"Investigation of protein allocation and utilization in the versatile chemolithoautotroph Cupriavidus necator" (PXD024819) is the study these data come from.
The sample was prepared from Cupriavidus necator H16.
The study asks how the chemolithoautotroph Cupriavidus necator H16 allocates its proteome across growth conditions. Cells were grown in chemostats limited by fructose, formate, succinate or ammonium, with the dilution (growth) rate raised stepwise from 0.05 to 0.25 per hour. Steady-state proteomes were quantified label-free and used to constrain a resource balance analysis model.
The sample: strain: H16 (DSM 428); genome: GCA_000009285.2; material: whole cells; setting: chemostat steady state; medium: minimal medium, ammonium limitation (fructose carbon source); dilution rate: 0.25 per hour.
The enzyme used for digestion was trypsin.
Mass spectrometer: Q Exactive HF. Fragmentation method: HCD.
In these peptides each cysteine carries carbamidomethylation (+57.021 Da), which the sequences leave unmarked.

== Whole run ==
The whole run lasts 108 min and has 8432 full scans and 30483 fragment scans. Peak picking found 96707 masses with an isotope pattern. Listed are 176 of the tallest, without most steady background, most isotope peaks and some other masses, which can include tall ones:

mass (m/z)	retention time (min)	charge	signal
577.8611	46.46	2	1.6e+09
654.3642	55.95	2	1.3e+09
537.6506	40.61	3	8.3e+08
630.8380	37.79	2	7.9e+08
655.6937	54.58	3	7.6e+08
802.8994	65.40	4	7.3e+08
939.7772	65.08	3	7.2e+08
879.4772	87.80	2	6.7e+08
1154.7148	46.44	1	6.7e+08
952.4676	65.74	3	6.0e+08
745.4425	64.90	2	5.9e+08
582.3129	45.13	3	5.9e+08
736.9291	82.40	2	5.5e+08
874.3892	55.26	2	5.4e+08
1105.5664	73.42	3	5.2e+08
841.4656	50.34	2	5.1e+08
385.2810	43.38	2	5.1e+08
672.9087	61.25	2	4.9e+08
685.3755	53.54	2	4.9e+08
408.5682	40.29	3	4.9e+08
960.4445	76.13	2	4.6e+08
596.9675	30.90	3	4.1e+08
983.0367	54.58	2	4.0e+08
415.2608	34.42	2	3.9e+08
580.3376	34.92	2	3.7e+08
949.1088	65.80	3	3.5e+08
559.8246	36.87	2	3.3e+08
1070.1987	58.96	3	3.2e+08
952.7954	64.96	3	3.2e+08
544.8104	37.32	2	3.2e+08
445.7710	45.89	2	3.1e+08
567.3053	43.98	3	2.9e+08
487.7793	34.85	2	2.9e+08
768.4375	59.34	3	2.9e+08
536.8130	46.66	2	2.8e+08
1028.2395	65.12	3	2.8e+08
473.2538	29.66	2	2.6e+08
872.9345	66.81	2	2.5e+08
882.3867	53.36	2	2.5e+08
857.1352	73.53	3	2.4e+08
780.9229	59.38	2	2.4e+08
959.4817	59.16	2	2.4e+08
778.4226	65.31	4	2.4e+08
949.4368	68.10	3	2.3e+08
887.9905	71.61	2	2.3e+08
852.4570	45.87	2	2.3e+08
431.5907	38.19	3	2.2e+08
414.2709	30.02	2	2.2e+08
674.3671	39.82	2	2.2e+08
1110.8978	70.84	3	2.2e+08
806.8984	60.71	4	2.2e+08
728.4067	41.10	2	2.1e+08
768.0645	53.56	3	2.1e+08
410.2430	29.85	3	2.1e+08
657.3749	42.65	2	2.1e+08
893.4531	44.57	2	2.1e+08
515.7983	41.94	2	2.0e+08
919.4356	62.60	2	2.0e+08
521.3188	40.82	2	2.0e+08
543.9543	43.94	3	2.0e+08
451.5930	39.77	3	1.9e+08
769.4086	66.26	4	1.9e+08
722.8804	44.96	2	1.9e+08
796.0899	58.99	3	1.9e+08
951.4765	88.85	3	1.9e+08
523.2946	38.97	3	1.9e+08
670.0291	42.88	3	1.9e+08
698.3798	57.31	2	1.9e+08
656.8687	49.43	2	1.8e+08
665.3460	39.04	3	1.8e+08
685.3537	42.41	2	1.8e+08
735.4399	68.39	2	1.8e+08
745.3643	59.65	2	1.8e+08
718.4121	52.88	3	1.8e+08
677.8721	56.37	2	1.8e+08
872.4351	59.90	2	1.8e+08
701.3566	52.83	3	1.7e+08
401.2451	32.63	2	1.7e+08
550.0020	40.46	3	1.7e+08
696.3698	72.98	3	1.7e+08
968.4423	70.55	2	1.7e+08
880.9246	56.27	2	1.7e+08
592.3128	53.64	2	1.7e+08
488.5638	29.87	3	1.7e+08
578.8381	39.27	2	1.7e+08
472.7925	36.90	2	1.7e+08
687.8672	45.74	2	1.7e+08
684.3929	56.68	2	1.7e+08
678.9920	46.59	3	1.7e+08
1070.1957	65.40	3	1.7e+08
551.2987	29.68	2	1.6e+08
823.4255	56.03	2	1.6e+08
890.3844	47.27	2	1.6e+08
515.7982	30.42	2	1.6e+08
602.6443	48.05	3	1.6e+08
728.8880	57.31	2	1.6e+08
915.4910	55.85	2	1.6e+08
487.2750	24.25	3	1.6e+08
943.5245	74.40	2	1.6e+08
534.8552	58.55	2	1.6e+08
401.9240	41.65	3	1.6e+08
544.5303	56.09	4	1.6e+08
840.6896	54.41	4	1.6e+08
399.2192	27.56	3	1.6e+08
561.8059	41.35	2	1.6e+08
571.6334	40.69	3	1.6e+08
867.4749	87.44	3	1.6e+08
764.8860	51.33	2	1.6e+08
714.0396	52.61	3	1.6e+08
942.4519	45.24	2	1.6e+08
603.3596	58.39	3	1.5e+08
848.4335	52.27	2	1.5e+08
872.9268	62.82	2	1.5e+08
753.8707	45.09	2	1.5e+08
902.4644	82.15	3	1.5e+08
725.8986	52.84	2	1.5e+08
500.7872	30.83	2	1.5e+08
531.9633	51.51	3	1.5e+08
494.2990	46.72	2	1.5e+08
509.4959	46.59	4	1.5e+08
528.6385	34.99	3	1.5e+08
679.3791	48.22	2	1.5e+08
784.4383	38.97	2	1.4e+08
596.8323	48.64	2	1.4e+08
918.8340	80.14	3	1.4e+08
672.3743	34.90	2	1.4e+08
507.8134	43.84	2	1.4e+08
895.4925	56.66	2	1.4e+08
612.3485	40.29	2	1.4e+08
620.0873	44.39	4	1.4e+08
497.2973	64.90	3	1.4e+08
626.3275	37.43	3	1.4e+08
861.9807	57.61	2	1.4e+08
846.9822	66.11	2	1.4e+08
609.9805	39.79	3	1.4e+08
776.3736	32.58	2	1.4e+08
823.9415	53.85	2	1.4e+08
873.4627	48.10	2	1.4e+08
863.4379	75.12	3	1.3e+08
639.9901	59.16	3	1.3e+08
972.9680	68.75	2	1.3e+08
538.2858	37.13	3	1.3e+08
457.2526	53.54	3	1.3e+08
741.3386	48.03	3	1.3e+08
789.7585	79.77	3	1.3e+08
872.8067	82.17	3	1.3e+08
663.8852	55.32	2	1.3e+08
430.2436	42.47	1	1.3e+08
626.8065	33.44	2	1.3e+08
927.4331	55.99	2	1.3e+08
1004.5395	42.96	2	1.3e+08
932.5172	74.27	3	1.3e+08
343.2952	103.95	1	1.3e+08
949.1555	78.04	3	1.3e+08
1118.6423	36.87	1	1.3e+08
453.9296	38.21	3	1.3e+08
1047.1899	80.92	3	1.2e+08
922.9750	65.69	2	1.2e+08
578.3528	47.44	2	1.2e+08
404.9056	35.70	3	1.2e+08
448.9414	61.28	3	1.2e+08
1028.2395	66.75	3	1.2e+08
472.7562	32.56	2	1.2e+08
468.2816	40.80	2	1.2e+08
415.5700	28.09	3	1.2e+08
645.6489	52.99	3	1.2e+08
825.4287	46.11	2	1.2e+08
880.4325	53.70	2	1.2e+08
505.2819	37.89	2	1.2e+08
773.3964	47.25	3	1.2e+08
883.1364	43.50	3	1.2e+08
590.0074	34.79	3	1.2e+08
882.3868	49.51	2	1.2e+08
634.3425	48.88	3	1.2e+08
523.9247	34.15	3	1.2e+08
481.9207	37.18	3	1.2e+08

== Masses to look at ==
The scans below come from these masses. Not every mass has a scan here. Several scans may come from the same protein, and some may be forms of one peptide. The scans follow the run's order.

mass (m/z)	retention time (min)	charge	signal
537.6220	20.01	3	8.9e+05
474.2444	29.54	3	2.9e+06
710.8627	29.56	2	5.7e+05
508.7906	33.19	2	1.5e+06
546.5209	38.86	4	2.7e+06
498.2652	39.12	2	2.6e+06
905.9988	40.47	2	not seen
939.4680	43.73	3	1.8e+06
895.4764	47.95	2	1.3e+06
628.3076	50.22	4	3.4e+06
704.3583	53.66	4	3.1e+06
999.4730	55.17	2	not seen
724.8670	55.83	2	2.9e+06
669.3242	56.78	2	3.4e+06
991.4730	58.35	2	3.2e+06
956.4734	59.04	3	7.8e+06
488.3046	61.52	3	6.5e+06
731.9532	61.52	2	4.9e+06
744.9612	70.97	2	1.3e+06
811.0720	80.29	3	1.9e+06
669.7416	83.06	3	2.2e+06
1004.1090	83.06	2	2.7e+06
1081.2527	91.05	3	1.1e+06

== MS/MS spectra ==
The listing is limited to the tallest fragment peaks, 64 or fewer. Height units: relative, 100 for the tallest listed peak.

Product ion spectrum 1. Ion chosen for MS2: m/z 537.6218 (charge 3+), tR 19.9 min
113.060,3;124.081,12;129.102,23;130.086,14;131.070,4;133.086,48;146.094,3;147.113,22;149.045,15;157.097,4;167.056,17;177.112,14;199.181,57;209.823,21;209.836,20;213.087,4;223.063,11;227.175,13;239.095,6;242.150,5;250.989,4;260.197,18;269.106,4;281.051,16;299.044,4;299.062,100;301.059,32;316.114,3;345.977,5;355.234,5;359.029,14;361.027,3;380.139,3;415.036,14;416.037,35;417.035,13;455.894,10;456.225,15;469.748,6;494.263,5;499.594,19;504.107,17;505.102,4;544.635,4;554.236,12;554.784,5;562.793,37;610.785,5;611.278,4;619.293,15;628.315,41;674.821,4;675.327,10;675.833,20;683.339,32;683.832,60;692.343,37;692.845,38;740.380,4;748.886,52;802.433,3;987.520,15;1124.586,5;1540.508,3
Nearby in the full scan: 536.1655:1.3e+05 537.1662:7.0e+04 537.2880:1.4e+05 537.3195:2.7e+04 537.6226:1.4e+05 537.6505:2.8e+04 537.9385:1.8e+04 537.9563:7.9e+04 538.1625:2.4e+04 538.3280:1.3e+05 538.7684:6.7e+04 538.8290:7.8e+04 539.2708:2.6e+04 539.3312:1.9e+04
Best match: not identified

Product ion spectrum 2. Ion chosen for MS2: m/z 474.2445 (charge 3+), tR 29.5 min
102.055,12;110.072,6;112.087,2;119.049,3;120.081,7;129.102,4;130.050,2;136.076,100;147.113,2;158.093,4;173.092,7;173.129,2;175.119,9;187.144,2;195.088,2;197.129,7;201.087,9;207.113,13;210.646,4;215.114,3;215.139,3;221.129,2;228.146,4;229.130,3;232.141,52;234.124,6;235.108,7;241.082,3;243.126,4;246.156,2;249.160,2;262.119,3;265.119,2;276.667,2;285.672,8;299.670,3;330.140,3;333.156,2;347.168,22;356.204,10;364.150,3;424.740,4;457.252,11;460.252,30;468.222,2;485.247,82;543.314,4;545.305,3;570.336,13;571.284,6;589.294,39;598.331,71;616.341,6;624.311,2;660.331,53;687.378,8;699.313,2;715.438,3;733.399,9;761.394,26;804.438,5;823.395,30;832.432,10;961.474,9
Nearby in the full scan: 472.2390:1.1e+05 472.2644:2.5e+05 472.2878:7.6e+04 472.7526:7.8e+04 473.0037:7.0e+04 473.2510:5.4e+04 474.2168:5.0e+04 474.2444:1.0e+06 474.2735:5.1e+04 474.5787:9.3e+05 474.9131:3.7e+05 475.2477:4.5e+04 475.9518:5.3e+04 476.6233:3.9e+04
Best match: RAQEIYAELDGR 99%
Source protein: M20/M25/M40 family metallo-hydrolase (H16_B1105, Q0K278)
Assignments: y1 (175.119), y2 (232.141), y3 (347.168), y4 (460.252), y5 (589.294), y6 (660.331), y7 (823.395), b2 (228.146), b3 (356.204), b4 (485.247), b4^2 (243.126), b5 (598.331), b5^2 (299.670), b6 (761.394), b7 (832.432), b8 (961.474), y1-NH3 (158.093), y2-NH3 (215.114), y3-NH3 (330.140), y5-H2O (571.284), b4-NH3 (468.222), b4-H2O^2 (234.124), a4 (457.252), a5 (570.336), a6 (733.399), a7 (804.438), int(AE-CO) (173.092), int(AE) (201.087), int(YA-CO) (207.113), int(YA) (235.108), int(YAE) (364.150), imm. E (102.055), imm. R-NH3 (112.087), imm. Y (136.076)

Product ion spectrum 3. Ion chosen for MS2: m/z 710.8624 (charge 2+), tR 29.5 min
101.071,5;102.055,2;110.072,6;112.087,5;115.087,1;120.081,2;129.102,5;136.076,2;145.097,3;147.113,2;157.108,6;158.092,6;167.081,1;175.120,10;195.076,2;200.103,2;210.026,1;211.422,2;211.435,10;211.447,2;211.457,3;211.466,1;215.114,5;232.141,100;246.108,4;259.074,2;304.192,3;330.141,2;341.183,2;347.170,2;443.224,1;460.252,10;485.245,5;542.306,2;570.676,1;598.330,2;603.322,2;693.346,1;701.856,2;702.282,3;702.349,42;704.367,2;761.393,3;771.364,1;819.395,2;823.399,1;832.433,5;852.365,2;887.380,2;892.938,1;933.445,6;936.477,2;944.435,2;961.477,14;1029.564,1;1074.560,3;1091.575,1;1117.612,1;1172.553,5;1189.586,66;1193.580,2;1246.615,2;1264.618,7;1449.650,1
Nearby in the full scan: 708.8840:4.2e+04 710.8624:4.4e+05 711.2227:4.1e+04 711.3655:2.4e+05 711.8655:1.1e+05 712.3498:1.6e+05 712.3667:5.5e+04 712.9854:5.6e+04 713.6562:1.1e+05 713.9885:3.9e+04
Same neutral mass as scan 2, in a different charge state and at about the same time. Recurring here: that scan's b6, b7, b8, y1, y2, y3, y4 and y7.
Best match: RAQEIYAELDGR 99%
Source protein: M20/M25/M40 family metallo-hydrolase (H16_B1105, Q0K278)
Assignments: y1 (175.120), y2 (232.141), y3 (347.170), y4 (460.252), y7 (823.399), y8 (936.477), y10 (1193.580), y11 (1264.618), b4 (485.245), b5 (598.330), b6 (761.393), b7 (832.433), b8 (961.477), b9 (1074.560), b10 (1189.586), b11 (1246.615), y1-H2O (157.108), y1-NH3 (158.092), y2-NH3 (215.114), y3-NH3 (330.141), y4-NH3 (443.224), b10-NH3 (1172.553), precursor-H2O^2 (701.856), precursor-NH3^2 (702.349), int(AQ) (200.103), imm. Q (101.071), imm. E (102.055), imm. R-NH3 (112.087), imm. Y (136.076)

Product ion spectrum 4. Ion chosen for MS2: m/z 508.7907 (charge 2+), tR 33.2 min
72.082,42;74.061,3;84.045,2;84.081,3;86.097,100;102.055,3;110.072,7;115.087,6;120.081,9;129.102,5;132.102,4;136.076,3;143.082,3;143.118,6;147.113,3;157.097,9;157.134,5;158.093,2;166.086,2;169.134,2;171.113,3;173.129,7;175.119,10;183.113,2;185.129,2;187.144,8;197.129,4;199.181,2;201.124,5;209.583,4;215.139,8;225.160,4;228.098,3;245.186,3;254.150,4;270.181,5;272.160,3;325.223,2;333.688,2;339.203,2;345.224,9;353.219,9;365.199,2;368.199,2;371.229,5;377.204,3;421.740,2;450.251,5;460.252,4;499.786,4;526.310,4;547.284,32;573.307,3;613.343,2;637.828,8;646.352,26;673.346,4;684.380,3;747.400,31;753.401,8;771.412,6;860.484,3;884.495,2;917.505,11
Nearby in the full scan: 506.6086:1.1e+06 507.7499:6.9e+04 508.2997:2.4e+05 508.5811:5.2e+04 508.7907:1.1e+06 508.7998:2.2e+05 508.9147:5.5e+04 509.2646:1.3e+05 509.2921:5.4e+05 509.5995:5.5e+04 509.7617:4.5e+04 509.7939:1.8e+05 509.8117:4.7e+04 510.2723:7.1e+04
Best match: VGLTVSDAVR 99%
Source protein: DNA-damage-inducible protein (dinJ, Q7WXF0)
Assignments: y1 (175.119), y3 (345.224), y4 (460.252), y5 (547.284), y6 (646.352), y7 (747.400), y8 (860.484), y9 (917.505), b2 (157.097), b3 (270.181), b4 (371.229), y1-NH3 (158.093), y7-H2O^2 (365.199), y8-H2O^2 (421.740), y9-H2O^2 (450.251), b4-H2O (353.219), a2 (129.102), precursor-H2O^2 (499.786), int(GL-CO) (143.118), int(GL) (171.113), int(TV-CO) (173.129), int(TV-H2O) (183.113), int(LT-CO) (187.144), int(LT-H2O) (197.129), int(TV) (201.124), int(LT) (215.139), int(GLT-H2O) (254.150), int(GLT) (272.160), imm. V (72.082), imm. T (74.061), imm. L/I (86.097)

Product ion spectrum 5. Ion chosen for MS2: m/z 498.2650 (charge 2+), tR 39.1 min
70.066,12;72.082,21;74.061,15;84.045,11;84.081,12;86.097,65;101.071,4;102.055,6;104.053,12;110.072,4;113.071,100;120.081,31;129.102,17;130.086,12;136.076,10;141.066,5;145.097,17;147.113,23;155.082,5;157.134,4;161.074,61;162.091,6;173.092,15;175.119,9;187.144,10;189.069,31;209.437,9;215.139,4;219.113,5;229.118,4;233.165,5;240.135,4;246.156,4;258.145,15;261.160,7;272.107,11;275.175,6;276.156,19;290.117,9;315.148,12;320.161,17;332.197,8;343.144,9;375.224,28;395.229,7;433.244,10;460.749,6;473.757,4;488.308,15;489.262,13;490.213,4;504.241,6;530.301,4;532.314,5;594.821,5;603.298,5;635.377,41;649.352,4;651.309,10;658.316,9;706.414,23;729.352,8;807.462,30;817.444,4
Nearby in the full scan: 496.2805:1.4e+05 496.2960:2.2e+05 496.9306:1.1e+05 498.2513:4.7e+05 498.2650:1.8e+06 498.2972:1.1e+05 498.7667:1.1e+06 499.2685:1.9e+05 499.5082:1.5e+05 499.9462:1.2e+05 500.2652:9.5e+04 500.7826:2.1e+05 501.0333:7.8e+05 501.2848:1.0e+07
Best match: GMTAFIVEK 99%
Source protein: Isovaleryl-CoA dehydrogenase, mitochondrial (ivd1, Q0KFA2)
Assignments: y1 (147.113), y2 (276.156), y3 (375.224), y4 (488.308), y5 (635.377), y6 (706.414), y7 (807.462), b2 (189.069), b3 (290.117), y1-H2O (129.102), y1-NH3 (130.086), y2-H2O (258.145), y7-H2O^2 (395.229), y8-H2O^2 (460.749), b3-H2O (272.107), b4-H2O (343.144), b5-H2O (490.213), b6-H2O (603.298), a2 (161.074), precursor-H2O^2 (489.262), int(TA-CO) (145.097), int(TA-H2O) (155.082), int(TA) (173.092), int(AF) (219.113), int(VE) (229.118), int(FI-CO) (233.165), int(FI) (261.160), int(TAF) (320.161), int(AFI) (332.197), int(TAFI) (433.244), imm. V (72.082), imm. T (74.061), imm. E-H2O (84.045), imm. K-NH3 (84.081), imm. L/I (86.097), imm. E (102.055), imm. M (104.053), imm. F (120.081)

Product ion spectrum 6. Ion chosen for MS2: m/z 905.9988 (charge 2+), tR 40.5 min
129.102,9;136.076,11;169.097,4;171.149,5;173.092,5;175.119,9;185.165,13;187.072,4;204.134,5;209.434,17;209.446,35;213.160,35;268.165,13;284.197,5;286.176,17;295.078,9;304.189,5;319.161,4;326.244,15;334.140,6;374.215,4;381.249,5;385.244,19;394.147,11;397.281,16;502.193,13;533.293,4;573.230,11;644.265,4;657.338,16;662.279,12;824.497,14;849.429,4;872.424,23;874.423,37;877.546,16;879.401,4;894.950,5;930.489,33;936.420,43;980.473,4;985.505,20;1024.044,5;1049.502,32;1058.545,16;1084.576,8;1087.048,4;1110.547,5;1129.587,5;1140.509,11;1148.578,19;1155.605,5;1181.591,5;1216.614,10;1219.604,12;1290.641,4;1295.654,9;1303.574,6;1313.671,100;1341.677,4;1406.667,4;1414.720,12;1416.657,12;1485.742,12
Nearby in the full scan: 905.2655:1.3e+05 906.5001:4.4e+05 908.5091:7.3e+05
Best match: LVIATPSAGAPQTATLDGK 99%
Source protein: Uncharacterized protein (H16_A0529, Q0KE92)
Assignments: y2 (204.134), y3 (319.161), y5 (533.293), y9 (930.489), y11 (1058.545), y12 (1129.587), y13 (1216.614), y14 (1313.671), y14^2 (657.338), y15 (1414.720), y16 (1485.742), b2 (213.160), b3 (326.244), b4 (397.281), y1-H2O (129.102), y14-H2O (1295.654), a2 (185.165), int(IAT-H2O) (268.165), int(VIA) (284.197), int(IAT) (286.176), int(VIAT) (385.244)

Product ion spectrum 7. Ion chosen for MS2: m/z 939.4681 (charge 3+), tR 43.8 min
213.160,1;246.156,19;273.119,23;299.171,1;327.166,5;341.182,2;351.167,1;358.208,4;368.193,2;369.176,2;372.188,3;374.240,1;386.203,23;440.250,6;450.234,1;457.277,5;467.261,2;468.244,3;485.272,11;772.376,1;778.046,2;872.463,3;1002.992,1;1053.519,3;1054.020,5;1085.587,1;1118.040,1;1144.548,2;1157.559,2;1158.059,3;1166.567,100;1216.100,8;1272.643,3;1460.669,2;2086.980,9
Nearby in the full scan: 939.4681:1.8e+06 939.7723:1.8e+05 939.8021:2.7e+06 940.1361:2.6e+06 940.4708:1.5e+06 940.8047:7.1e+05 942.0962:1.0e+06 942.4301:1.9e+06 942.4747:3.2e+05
Best match: SGQLVPETQTTVTMEEGRPPFVADAR 90%
Source protein: M20/M25/M40 family metallo-hydrolase (H16_B1105, Q0K278)
Assignments: y2 (246.156), y8 (872.463), y10 (1085.587), y18^2 (1002.992), y19^2 (1053.519), y20^2 (1118.040), y21^2 (1166.567), y22^2 (1216.100), y23^2 (1272.643), b3 (273.119), b4 (386.203), b5 (485.272), y21-H2O^2 (1157.559), y21-NH3^2 (1158.059), b4-H2O (368.193), b4-NH3 (369.176), b5-H2O (467.261), b5-NH3 (468.244), a4 (358.208), a5 (457.277), int(LV) (213.160), int(GQL) (299.171), y19^2 isotope (1054.020)

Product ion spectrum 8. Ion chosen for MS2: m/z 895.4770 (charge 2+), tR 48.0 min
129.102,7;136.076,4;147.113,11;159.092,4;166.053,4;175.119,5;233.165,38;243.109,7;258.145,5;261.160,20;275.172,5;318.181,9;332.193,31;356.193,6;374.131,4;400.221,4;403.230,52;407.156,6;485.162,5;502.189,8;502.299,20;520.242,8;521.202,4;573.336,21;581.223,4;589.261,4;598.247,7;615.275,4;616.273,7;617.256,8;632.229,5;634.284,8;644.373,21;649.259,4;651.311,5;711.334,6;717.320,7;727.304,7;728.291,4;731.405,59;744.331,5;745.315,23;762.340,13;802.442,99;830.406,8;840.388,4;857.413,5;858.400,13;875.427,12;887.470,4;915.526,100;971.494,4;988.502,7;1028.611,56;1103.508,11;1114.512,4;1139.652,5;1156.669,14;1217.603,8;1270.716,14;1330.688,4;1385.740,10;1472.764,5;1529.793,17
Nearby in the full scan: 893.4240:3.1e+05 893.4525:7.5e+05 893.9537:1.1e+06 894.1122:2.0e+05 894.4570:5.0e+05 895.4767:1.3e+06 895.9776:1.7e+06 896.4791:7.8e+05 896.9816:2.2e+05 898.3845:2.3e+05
Best match: LFGSDNQLLASAAVAGQK 99%
Source protein: Uncharacterized protein (H16_A0529, Q0KE92)
Assignments: y1 (147.113), y2 (275.172), y3 (332.193), y4 (403.230), y5 (502.299), y6 (573.336), y7 (644.373), y8 (731.405), y9 (802.442), y10 (915.526), y11 (1028.611), y12 (1156.669), y13 (1270.716), y14 (1385.740), y15 (1472.764), y16 (1529.793), b2 (261.160), b3 (318.181), b5 (520.242), b6 (634.284), b7 (762.340), b8 (875.427), b9 (988.502), y1-H2O (129.102), y2-NH3 (258.145), y12-NH3 (1139.652), b6-H2O (616.273), b6-NH3 (617.256), b7-H2O (744.331), b7-NH3 (745.315), b8-H2O (857.413), b8-NH3 (858.400), a2 (233.165), int(NQ) (243.109), int(NQL) (356.193), int(GSDN) (374.131), int(FGSD) (407.156)

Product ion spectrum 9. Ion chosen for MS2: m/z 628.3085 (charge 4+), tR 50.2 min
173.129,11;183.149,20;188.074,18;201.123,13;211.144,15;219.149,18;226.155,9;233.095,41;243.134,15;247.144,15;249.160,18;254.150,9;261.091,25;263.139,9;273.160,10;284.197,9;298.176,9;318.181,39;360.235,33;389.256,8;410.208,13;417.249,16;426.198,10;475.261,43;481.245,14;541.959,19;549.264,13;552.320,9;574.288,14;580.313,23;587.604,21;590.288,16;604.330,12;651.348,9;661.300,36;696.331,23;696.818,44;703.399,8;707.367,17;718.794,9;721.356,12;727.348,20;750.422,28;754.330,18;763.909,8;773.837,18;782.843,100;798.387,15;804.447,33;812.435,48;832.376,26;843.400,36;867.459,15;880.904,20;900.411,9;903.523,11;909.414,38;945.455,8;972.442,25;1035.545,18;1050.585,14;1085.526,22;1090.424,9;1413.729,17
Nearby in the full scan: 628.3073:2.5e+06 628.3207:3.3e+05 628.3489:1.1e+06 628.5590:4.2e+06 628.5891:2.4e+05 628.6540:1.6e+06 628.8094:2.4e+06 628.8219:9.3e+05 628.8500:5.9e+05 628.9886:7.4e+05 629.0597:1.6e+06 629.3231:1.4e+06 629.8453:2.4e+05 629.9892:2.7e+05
Best match: no peptide assigned
Part of the spectrum fits: AVLEFFETSGR [z=2] - b3 (284.197), y5 (549.264), y6 (696.331), y7 (843.400), y8 (972.442), y9 (1085.526)

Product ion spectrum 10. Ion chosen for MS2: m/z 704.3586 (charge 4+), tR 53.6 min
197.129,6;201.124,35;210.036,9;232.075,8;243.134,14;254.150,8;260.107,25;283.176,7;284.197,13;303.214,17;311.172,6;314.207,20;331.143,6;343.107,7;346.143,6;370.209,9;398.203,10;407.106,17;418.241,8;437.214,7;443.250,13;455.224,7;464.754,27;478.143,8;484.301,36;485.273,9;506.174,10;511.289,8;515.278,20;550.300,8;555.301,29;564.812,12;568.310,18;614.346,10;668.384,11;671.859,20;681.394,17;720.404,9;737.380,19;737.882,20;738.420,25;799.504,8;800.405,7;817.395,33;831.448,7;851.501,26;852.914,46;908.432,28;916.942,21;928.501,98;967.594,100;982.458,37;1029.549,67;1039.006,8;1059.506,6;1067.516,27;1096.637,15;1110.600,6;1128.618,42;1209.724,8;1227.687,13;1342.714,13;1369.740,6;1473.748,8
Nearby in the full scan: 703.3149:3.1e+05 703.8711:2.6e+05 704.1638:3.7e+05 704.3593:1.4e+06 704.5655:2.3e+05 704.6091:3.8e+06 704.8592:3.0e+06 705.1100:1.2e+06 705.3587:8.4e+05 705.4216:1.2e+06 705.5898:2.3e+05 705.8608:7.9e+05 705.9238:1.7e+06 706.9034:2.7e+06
Best match: AVLSGGPVGIMQACMDVVTPYIHDRK 99%
Source protein: Isovaleryl-CoA dehydrogenase, mitochondrial (ivd1, Q0KFA2)
Assignments: y2 (303.214), y3 (418.241), y4 (555.301), y5 (668.384), y6 (831.448), y7 (928.501), y7^2 (464.754), y8 (1029.549), y8^2 (515.278), y9 (1128.618), y9^2 (564.812), y10 (1227.687), y10^2 (614.346), y11 (1342.714), y11^2 (671.859), y12 (1473.748), y12^2 (737.380), y13^2 (817.395), y14^2 (852.914), y15^2 (916.942), y16^2 (982.458), y17^2 (1039.006), y18^2 (1067.516), b3 (284.197), b6 (485.273), b8 (681.394), b9 (738.420), b10 (851.501), b12 (1110.600), y15-NH3^2 (908.432), b9-H2O (720.404), int(PV) (197.129), int(LS) (201.124), int(AC) (232.075), int(GPV) (254.150), int(MQ) (260.107), int(GGPV) (311.172), int(MQA) (331.143), int(MDV) (346.143), int(CMD) (407.106), int(ACMD) (478.143), int(CMDV) (506.174), y12^2 isotope (737.882)

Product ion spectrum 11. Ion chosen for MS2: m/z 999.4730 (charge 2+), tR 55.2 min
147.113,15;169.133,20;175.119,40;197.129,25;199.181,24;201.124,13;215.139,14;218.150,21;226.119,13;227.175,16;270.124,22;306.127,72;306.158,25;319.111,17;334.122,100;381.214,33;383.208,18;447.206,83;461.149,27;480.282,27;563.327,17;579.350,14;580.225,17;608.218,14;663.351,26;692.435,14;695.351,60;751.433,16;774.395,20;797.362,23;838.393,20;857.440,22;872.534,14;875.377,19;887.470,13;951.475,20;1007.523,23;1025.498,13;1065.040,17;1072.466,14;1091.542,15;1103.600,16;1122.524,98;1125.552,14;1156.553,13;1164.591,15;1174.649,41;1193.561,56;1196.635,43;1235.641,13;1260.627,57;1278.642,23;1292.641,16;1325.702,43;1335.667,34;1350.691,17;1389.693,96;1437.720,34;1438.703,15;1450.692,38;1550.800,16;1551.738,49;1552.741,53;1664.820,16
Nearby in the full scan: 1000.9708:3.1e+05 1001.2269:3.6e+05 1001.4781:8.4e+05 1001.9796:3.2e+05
Best match: M[Oxidation]WITN[Deamidated]GPDCDVLVVYAK 98%
Source protein: Isovaleryl-CoA dehydrogenase, mitochondrial (ivd1, Q0KFA2)
Assignments: y1 (147.113), y2 (218.150), y3 (381.214), y4 (480.282), y5 (579.350), y6 (692.435), y11 (1278.642), y12 (1335.667), y13 (1450.692), y14 (1551.738), y15 (1664.820), b2 (334.122), b3 (447.206), y2-NH3 (201.124), y11-H2O (1260.627), b2-CH4SO (270.124), b3-CH4SO (383.208), a2 (306.127), y14 isotope (1552.741)

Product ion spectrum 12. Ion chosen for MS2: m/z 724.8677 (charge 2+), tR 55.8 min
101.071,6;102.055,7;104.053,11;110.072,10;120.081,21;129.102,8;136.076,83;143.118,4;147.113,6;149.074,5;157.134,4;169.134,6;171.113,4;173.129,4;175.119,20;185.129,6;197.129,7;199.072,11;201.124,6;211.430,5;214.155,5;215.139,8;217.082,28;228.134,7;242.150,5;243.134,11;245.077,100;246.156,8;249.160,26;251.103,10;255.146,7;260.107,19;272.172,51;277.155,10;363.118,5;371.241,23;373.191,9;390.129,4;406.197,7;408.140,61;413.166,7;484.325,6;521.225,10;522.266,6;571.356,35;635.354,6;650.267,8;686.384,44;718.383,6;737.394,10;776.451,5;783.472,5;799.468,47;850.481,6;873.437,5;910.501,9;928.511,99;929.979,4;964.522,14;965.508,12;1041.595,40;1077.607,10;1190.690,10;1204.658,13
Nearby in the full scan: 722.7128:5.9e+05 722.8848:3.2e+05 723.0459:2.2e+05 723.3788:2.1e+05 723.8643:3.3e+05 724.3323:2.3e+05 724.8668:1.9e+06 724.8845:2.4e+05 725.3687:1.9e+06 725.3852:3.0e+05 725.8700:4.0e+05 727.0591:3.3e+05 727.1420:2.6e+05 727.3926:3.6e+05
Best match: DEYIELDSIVPR 99%
Source protein: M20/M25/M40 family metallo-hydrolase (H16_B1105, Q0K278)
Assignments: y1 (175.119), y2 (272.172), y3 (371.241), y4 (484.325), y5 (571.356), y6 (686.384), y7 (799.468), y8 (928.511), y9 (1041.595), y10 (1204.658), b2 (245.077), b3 (408.140), b4 (521.225), b5 (650.267), y2-NH3 (255.146), y8-H2O (910.501), b3-H2O (390.129), a2 (217.082), int(VP-CO) (169.134), int(SI-CO) (173.129), int(VP) (197.129), int(SI) (201.124), int(IE-CO) (215.139), int(IE) (243.134), int(YI-CO) (249.160), int(YI) (277.155), int(EYI) (406.197), imm. E (102.055), imm. Y (136.076)

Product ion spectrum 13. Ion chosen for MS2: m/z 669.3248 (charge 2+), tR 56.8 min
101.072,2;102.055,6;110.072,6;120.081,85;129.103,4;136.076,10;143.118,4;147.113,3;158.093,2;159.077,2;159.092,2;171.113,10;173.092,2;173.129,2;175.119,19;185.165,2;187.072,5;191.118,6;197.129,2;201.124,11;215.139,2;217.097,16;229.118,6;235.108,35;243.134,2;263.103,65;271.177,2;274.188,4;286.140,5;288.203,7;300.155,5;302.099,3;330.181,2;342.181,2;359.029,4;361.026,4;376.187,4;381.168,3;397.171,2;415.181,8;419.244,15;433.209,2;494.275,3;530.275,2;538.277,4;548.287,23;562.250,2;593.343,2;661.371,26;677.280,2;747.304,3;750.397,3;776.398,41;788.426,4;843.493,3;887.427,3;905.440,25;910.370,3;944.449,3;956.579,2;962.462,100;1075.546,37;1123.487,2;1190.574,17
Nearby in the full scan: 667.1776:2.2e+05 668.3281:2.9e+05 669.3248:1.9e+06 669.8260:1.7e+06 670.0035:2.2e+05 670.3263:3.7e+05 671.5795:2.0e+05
Best match: FDLGEDIEMLR 99%
Source protein: Isovaleryl-CoA dehydrogenase, mitochondrial (ivd1, Q0KFA2)
Assignments: y1 (175.119), y2 (288.203), y3 (419.244), y4 (548.287), y5 (661.371), y6 (776.398), y7 (905.440), y8 (962.462), y9 (1075.546), y9^2 (538.277), y10 (1190.574), b2 (263.103), b3 (376.187), b4 (433.209), b5 (562.250), b6 (677.280), y1-NH3 (158.093), y2-NH3 (271.177), y4-H2O (530.275), y7-H2O (887.427), y8-H2O (944.449), a2 (235.108), int(LG-CO) (143.118), int(GE-CO) (159.077), int(LG) (171.113), int(GE) (187.072), int(DL-CO) (201.124), int(IE-CO) (215.139), int(DL) (229.118), int(IE) (243.134), int(DLG) (286.140), int(LGE) (300.155), int(GED) (302.099), int(DLGE) (415.181), imm. E (102.055), imm. F (120.081)

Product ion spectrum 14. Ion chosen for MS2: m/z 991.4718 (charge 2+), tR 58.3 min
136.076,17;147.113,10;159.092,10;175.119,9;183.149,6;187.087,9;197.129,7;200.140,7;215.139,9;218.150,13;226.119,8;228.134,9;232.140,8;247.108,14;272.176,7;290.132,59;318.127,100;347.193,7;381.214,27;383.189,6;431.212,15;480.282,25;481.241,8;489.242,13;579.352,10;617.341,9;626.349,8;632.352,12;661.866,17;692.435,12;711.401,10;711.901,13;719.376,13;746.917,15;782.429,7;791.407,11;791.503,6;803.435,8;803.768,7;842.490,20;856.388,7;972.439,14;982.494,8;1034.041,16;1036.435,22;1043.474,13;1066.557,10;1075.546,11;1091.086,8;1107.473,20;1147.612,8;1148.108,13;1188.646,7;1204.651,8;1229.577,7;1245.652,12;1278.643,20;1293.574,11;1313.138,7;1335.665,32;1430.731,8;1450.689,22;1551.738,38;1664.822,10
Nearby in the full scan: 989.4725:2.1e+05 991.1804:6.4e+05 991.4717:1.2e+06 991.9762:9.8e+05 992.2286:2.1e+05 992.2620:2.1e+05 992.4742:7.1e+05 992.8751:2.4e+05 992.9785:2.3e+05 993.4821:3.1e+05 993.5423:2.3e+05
Relative to scan 11, the neutral mass is about 16.00 Da lighter. The peaks in common include scan 11's y4, y5, y6, y11, y12, y13, y14 and y15. Moved by the same mass: that scan's b2 to 318.127, b3 to 431.212.
Best match: MWITN[Deamidated]GPDCDVLVVYAK 99%
Source protein: Isovaleryl-CoA dehydrogenase, mitochondrial (ivd1, Q0KFA2)
Assignments: y1 (147.113), y2 (218.150), y3 (381.214), y4 (480.282), y5 (579.352), y6 (692.435), y7 (791.503), y9 (1066.557), y11 (1278.643), y12 (1335.665), y13 (1450.689), y14 (1551.738), y15 (1664.822), b2 (318.127), b3 (431.212), y2-H2O (200.140), a2 (290.132), int(IT-H2O) (197.129), int(IT) (215.139), imm. Y (136.076), imm. W (159.092)

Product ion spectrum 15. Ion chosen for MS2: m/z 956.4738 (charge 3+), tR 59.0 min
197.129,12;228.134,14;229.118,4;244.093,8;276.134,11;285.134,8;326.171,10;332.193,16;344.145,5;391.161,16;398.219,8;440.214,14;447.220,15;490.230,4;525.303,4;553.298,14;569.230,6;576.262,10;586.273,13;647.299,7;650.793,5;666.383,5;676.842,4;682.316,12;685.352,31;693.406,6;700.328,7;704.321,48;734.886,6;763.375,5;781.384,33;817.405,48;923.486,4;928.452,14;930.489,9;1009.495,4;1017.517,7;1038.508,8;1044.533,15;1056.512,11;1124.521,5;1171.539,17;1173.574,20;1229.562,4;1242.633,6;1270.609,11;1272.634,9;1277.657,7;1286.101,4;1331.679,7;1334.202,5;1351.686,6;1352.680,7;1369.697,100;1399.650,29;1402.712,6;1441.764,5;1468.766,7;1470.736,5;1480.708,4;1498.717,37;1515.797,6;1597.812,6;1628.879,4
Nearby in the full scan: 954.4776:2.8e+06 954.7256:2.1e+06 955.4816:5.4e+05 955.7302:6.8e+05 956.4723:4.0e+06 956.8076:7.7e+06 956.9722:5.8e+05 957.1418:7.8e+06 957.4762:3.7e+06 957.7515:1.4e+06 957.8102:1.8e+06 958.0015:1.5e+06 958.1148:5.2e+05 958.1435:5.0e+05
Best match: GSHTGELVFQDVEVPVENILGAEN[Deamidated]GGAK 99%
Source protein: Isovaleryl-CoA dehydrogenase, mitochondrial (ivd1, Q0KFA2)
Assignments: y4 (332.193), y5 (447.220), y6 (576.262), y7 (647.299), y8 (704.321), y9 (817.405), y10 (930.489), y11 (1044.533), y12 (1173.574), y13 (1272.634), y14 (1369.697), y14^2 (685.352), y15 (1468.766), y15^2 (734.886), y16 (1597.812), b6 (569.230), b7 (682.316), b8 (781.384), b9 (928.452), b10 (1056.512), b11 (1171.539), b11^2 (586.273), b12 (1270.609), b13 (1399.650), b13^2 (700.328), b14 (1498.717), y14-H2O (1351.686), y14-NH3 (1352.680), y14-NH3^2 (676.842), b8-H2O (763.375), b10-H2O (1038.508), b14-H2O (1480.708), int(VP) (197.129), int(NI) (228.134), int(VE) (229.118), int(QD) (244.093), int(FQ) (276.134), int(EVP) (326.171), int(DVE) (344.145), int(FQD) (391.161), int(PVEN) (440.214), int(VFQD) (490.230), int(PVENI) (553.298), int(PVENIL) (666.383)

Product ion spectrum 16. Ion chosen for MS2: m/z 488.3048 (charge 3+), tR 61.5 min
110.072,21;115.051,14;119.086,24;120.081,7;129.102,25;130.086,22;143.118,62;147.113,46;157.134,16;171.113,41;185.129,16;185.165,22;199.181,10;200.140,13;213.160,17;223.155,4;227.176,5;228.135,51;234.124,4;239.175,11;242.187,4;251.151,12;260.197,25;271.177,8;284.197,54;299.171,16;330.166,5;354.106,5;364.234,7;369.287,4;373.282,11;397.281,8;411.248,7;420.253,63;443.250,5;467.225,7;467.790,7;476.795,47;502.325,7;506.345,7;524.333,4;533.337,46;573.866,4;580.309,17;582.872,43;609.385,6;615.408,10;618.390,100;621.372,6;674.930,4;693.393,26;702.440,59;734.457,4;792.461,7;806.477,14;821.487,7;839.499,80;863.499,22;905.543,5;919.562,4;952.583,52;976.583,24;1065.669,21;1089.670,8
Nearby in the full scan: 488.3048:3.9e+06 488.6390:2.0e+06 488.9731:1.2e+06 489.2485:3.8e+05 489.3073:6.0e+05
Best match: GGIAVILHSLEILK 99%
Source protein: M20/M25/M40 family metallo-hydrolase (H16_B1105, Q0K278)
Assignments: y1 (147.113), y2 (260.197), y3 (373.282), y4 (502.325), y5 (615.408), y6 (702.440), y7 (839.499), y7^2 (420.253), y8 (952.583), y8^2 (476.795), y9 (1065.669), y9^2 (533.337), y10^2 (582.872), y11^2 (618.390), y12^2 (674.930), b2 (115.051), b3 (228.135), b4 (299.171), y1-H2O (129.102), y1-NH3 (130.086), y2-H2O (242.187), y7-H2O (821.487), y7-H2O^2 (411.248), y8-H2O^2 (467.790), y9-H2O^2 (524.333), y10-H2O^2 (573.866), y11-H2O^2 (609.385), a3 (200.140), a4 (271.177), int(GI-CO) (143.118), int(IA-CO) (157.134), int(GI) (171.113), int(IA) (185.129), int(VI-CO) (185.165), int(IL-CO) (199.181), int(VI) (213.160), int(LH-CO) (223.155), int(IL) (227.176), int(LH) (251.151), int(IAV) (284.197), int(SLE) (330.166), int(ILH) (364.234), int(IAVI) (397.281), int(SLEI) (443.250), int(HSLE) (467.225), imm. H (110.072)

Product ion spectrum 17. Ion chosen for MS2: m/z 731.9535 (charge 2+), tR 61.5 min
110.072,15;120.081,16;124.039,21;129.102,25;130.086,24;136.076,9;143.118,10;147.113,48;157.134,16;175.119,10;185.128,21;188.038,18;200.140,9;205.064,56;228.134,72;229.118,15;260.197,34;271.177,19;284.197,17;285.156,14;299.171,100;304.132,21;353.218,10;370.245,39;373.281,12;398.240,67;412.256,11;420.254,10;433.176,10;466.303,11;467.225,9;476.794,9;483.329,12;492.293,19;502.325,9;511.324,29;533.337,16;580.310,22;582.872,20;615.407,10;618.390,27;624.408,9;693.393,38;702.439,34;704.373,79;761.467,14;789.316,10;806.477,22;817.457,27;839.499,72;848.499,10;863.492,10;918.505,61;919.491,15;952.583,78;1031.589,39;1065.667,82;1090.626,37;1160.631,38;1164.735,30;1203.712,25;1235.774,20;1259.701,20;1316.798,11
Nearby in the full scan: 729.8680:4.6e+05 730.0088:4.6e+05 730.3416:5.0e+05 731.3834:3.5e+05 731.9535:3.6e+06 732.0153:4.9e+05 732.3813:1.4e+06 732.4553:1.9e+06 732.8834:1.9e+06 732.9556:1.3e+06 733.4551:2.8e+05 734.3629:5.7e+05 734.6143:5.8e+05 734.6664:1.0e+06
The same neutral mass as scan 16, in a different charge state and at about the same time. Shared peaks include scan 16's y7, y7^2, y8, y8^2, y9, y9^2, y10^2 and y11^2.
Best match: GGIAVILHSLEILK 99%
Source protein: M20/M25/M40 family metallo-hydrolase (H16_B1105, Q0K278)
Assignments: y1 (147.113), y2 (260.197), y3 (373.281), y4 (502.325), y5 (615.407), y6 (702.439), y7 (839.499), y7^2 (420.254), y8 (952.583), y8^2 (476.794), y9 (1065.667), y9^2 (533.337), y10 (1164.735), y10^2 (582.872), y11 (1235.774), y11^2 (618.390), b3 (228.134), b4 (299.171), b5 (398.240), b6 (511.324), b7 (624.408), b8 (761.467), b9 (848.499), b11 (1090.626), b12 (1203.712), b13 (1316.798), y1-H2O (129.102), y1-NH3 (130.086), a3 (200.140), a4 (271.177), a5 (370.245), a6 (483.329), int(IA-CO) (157.134), int(IA) (185.128), int(IAV) (284.197), int(HSLE) (467.225), imm. H (110.072)

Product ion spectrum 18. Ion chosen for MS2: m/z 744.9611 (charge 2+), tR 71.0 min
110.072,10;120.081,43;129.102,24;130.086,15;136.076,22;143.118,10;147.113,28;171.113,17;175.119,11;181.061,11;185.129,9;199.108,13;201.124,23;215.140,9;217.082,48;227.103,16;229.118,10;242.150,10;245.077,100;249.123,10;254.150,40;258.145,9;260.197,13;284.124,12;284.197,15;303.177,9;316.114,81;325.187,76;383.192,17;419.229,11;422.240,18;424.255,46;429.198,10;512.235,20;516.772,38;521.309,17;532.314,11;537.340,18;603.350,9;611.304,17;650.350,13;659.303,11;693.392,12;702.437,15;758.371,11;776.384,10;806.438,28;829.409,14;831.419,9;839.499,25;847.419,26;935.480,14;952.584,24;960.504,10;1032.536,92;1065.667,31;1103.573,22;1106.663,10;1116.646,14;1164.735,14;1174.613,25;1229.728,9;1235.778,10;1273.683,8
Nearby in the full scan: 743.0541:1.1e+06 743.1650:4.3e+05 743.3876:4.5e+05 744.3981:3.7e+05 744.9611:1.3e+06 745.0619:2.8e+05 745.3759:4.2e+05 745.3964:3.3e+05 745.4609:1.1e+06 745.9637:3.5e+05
Against scan 16, this peptide measures about 26.02 Da heavier. Recurring here: that scan's y1, y2, y6, y7, y8 and y9. Shifted by that mass: that scan's b3 to 254.150, b4 to 325.187.
Best match: [Delta:H(2)C(2)]-GGIAVILHSLEILK 85%
Source protein: M20/M25/M40 family metallo-hydrolase (H16_B1105, Q0K278)
Assignments: y1 (147.113), y2 (260.197), y6 (702.437), y7 (839.499), y8 (952.584), y9 (1065.667), y10 (1164.735), y11 (1235.778), b3 (254.150), b4 (325.187), b5 (424.255), b6 (537.340), b11 (1116.646), b12 (1229.728), y1-H2O (129.102), y1-NH3 (130.086), int(GIA) (242.150), int(IAV) (284.197), imm. H (110.072)

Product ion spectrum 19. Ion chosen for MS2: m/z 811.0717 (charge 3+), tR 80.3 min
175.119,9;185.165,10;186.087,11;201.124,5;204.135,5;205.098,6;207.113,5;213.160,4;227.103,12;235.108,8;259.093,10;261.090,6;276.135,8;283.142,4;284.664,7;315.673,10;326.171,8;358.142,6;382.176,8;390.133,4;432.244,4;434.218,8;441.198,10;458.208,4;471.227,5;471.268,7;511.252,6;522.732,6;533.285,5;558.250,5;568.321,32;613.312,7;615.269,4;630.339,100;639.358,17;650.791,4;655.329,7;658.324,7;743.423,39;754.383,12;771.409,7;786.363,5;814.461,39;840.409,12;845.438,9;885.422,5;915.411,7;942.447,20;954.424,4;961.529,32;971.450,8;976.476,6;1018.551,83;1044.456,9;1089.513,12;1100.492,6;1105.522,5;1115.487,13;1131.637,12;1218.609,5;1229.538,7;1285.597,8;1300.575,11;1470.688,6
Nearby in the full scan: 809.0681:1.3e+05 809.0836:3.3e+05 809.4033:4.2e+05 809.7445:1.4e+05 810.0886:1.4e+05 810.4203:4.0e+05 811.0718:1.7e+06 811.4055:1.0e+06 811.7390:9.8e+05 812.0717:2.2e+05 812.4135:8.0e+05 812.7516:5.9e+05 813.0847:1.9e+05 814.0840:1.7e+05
Best match: NAPEVDTLMEEALGFALPVAGMR 99%
Source protein: Outer-membrane lipoprotein LolB (lolB, Q0KEP6)
Assignments: y1 (175.119), y4 (434.218), y5 (533.285), y6 (630.339), y6^2 (315.673), y7 (743.423), y8 (814.461), y9 (961.529), y10 (1018.551), y11 (1131.637), b2 (186.087), b3 (283.142), b5 (511.252), b8 (840.409), b9 (971.450), b10 (1100.492), b11 (1229.538), b12 (1300.575), b14 (1470.688), y6-NH3 (613.312), b9-NH3 (954.424), int(GF) (205.098), int(PE) (227.103), int(EE) (259.093), int(ME) (261.090), int(GFA) (276.135), int(PEV) (326.171), int(MEE) (390.133), int(PEVD) (441.198), int(PEVDTL) (655.329)

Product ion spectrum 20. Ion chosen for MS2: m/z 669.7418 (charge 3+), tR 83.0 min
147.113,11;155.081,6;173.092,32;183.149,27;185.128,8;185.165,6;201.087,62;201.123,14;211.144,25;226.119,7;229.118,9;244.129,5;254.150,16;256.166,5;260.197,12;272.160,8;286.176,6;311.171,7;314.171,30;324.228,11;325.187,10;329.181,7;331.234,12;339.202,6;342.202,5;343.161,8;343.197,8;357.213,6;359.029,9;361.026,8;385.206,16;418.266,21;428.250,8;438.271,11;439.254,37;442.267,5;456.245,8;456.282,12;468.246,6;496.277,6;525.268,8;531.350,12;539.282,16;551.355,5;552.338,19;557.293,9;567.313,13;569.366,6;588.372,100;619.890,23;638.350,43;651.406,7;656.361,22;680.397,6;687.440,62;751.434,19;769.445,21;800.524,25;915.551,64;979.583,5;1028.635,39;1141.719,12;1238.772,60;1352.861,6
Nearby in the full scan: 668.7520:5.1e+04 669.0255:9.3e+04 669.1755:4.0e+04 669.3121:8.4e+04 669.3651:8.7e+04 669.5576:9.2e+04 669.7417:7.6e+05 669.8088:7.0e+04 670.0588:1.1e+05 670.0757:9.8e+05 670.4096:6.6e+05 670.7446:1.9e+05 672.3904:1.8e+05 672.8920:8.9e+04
Best match: AEIAATVLPLLDLVGLSALK 99%
Source protein: Methionine import ATP-binding protein MetN (metN, Q0KDG3)
Assignments: y1 (147.113), y2 (260.197), y3 (331.234), y4 (418.266), y5 (531.350), y6 (588.372), y7 (687.440), y8 (800.524), y9 (915.551), y10 (1028.635), y11 (1141.719), y12 (1238.772), y12^2 (619.890), b2 (201.087), b3 (314.171), b4 (385.206), b5 (456.245), b6 (557.293), b7 (656.361), b8 (769.445), b10 (979.583), y4-NH3^2 (201.123), b6-H2O (539.282), b7-H2O (638.350), b8-H2O (751.434), a2 (173.092), a3 (286.176), a4 (357.213), a5 (428.250), int(LP-CO) (183.149), int(IA) (185.128), int(LP) (211.144), int(AAT-H2O) (226.119), int(LD) (229.118), int(AAT) (244.129), int(ATV-H2O) (254.150), int(IAA) (256.166), int(ATV) (272.160), int(LPL) (324.228), int(GLSA) (329.181), int(LLD) (342.202), int(AATV) (343.197), int(PLLD) (439.254), int(PLLDL) (552.338), int(PLLDLV) (651.406)

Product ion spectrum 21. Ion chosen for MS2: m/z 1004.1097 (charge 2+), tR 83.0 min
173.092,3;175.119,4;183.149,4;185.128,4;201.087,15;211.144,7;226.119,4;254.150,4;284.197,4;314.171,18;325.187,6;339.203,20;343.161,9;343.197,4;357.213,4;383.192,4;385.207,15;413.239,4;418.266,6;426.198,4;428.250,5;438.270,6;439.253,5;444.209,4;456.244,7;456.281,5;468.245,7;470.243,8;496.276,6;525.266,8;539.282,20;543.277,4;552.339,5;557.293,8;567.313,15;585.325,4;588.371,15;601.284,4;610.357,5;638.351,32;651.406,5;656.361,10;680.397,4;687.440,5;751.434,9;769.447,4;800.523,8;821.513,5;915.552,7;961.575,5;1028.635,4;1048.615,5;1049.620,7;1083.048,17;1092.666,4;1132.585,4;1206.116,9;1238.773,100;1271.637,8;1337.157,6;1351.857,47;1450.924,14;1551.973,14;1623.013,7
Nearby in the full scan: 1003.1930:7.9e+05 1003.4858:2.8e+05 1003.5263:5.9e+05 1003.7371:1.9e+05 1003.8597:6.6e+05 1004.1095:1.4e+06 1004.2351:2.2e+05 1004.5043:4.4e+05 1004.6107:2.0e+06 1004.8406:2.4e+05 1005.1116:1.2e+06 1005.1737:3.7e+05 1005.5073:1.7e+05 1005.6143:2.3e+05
Same neutral mass as scan 20, in a different charge state and at about the same time. The peaks in common include that scan's b8, y4, y6, y7, y8, y9, y10 and y12.
Best match: AEIAATVLPLLDLVGLSALK 99%
Source protein: Methionine import ATP-binding protein MetN (metN, Q0KDG3)
Assignments: y4 (418.266), y6 (588.371), y7 (687.440), y8 (800.523), y9 (915.552), y10 (1028.635), y12 (1238.773), y13 (1351.857), y14 (1450.924), y15 (1551.973), y16 (1623.013), b2 (201.087), b3 (314.171), b4 (385.207), b5 (456.244), b6 (557.293), b7 (656.361), b8 (769.447), b11 (1092.666), b6-H2O (539.282), b7-H2O (638.351), b8-H2O (751.434), b10-H2O (961.575), a2 (173.092), a4 (357.213), a5 (428.250), int(LP-CO) (183.149), int(IA) (185.128), int(LP) (211.144), int(AATV) (343.197), int(PLLD) (439.253), int(PLLDL) (552.339), int(PLLDLV) (651.406)

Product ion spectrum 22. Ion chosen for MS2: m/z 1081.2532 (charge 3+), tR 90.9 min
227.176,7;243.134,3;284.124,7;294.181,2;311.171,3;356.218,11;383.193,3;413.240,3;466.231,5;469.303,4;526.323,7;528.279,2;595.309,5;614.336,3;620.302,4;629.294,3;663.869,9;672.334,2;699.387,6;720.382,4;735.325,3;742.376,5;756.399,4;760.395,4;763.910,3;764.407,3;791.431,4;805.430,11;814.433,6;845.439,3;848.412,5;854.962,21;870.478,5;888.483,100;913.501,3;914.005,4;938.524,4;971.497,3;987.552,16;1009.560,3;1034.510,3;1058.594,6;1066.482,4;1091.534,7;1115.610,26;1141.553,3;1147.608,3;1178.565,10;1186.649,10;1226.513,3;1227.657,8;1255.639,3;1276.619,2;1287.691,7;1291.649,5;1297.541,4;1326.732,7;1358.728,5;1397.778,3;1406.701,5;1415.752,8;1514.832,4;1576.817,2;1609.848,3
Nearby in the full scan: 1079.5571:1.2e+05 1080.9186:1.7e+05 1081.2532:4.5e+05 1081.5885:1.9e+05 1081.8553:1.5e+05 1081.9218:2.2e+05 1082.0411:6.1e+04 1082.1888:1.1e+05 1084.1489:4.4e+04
Best match: ILELGPDTVAAFVAETVVGATAGAVPPVGDYLK as its M+1 isotope 99%
Source protein: Adenosylmethionine-8-amino-7-oxononanoate aminotransferase (H16_B2123, Q0JZB9)
Assignments: y5 (595.309), y7 (791.431), y8 (888.483), y9 (987.552), y10 (1058.594), y11 (1115.610), y12 (1186.649), y13 (1287.691), y14 (1358.728), y15 (1415.752), y16 (1514.832), b2 (227.176), b3 (356.218), b4 (469.303), b5 (526.323), b9 (938.524), b10 (1009.560), b12 (1227.657), b13 (1326.732), b14 (1397.778), y8-H2O (870.478), b16-H2O (1609.848), int(LE) (243.134), int(VPP) (294.181), int(LGPD) (383.193), int(LELG) (413.240), int(PPVGD) (466.231), int(PPVGDY) (629.294)

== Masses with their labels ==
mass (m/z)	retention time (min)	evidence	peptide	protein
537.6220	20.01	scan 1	not assigned	-
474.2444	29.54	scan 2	RAQEIYAELDGR	M20/M25/M40 family metallo-hydrolase (Q0K278)
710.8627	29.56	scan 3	RAQEIYAELDGR	M20/M25/M40 family metallo-hydrolase (Q0K278)
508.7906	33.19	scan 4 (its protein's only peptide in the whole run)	VGLTVSDAVR	dinJ (rests on one peptide)
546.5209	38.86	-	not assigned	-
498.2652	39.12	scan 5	GMTAFIVEK	ivd1
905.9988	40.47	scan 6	LVIATPSAGAPQTATLDGK	Uncharacterized protein (Q0KE92)
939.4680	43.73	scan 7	SGQLVPETQTTVTMEEGRPPFVADAR	M20/M25/M40 family metallo-hydrolase (Q0K278)
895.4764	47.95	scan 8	LFGSDNQLLASAAVAGQK	Uncharacterized protein (Q0KE92)
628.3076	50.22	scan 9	not assigned	-
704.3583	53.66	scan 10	AVLSGGPVGIMQACMDVVTPYIHDRK	ivd1
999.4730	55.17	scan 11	M[Oxidation]WITN[Deamidated]GPDCDVLVVYAK	ivd1
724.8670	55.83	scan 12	DEYIELDSIVPR	M20/M25/M40 family metallo-hydrolase (Q0K278)
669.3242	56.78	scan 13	FDLGEDIEMLR	ivd1
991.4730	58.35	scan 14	MWITN[Deamidated]GPDCDVLVVYAK	ivd1
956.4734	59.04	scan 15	GSHTGELVFQDVEVPVENILGAEN[Deamidated]GGAK	ivd1
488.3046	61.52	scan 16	GGIAVILHSLEILK	M20/M25/M40 family metallo-hydrolase (Q0K278)
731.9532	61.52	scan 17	GGIAVILHSLEILK	M20/M25/M40 family metallo-hydrolase (Q0K278)
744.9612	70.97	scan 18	[Delta:H(2)C(2)]-GGIAVILHSLEILK	M20/M25/M40 family metallo-hydrolase (Q0K278)
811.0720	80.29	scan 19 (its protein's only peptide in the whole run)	NAPEVDTLMEEALGFALPVAGMR	lolB (rests on one peptide)
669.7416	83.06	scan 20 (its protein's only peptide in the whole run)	AEIAATVLPLLDLVGLSALK	metN (rests on one peptide)
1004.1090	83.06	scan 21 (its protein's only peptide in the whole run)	AEIAATVLPLLDLVGLSALK	metN (rests on one peptide)
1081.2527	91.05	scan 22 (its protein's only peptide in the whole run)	ILELGPDTVAAFVAETVVGATAGAVPPVGDYLK as its M+1 isotope	Adenosylmethionine-8-amino-7-oxononanoate aminotransferase (Q0JZB9) (rests on one peptide)

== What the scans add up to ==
- Scans 2, 3, 7, 12, 16, 17 and 18: 4 peptides of M20/M25/M40 family metallo-hydrolase (H16_B1105, Q0K278). These scans cover residues 143-156, 311-336, 343-354 and 394-405 of its 419 residues.
- Scans 5, 10, 11, 13, 14 and 15: 5 peptides of Isovaleryl-CoA dehydrogenase, mitochondrial (ivd1, Q0KFA2). These scans cover residues 9-19, 161-177, 186-194, 212-239 and 250-275 of its 393 residues.
- Scans 6 and 8: 2 peptides of Uncharacterized protein (H16_A0529, Q0KE92). These scans cover residues 57-75 and 85-102 of its 133 residues.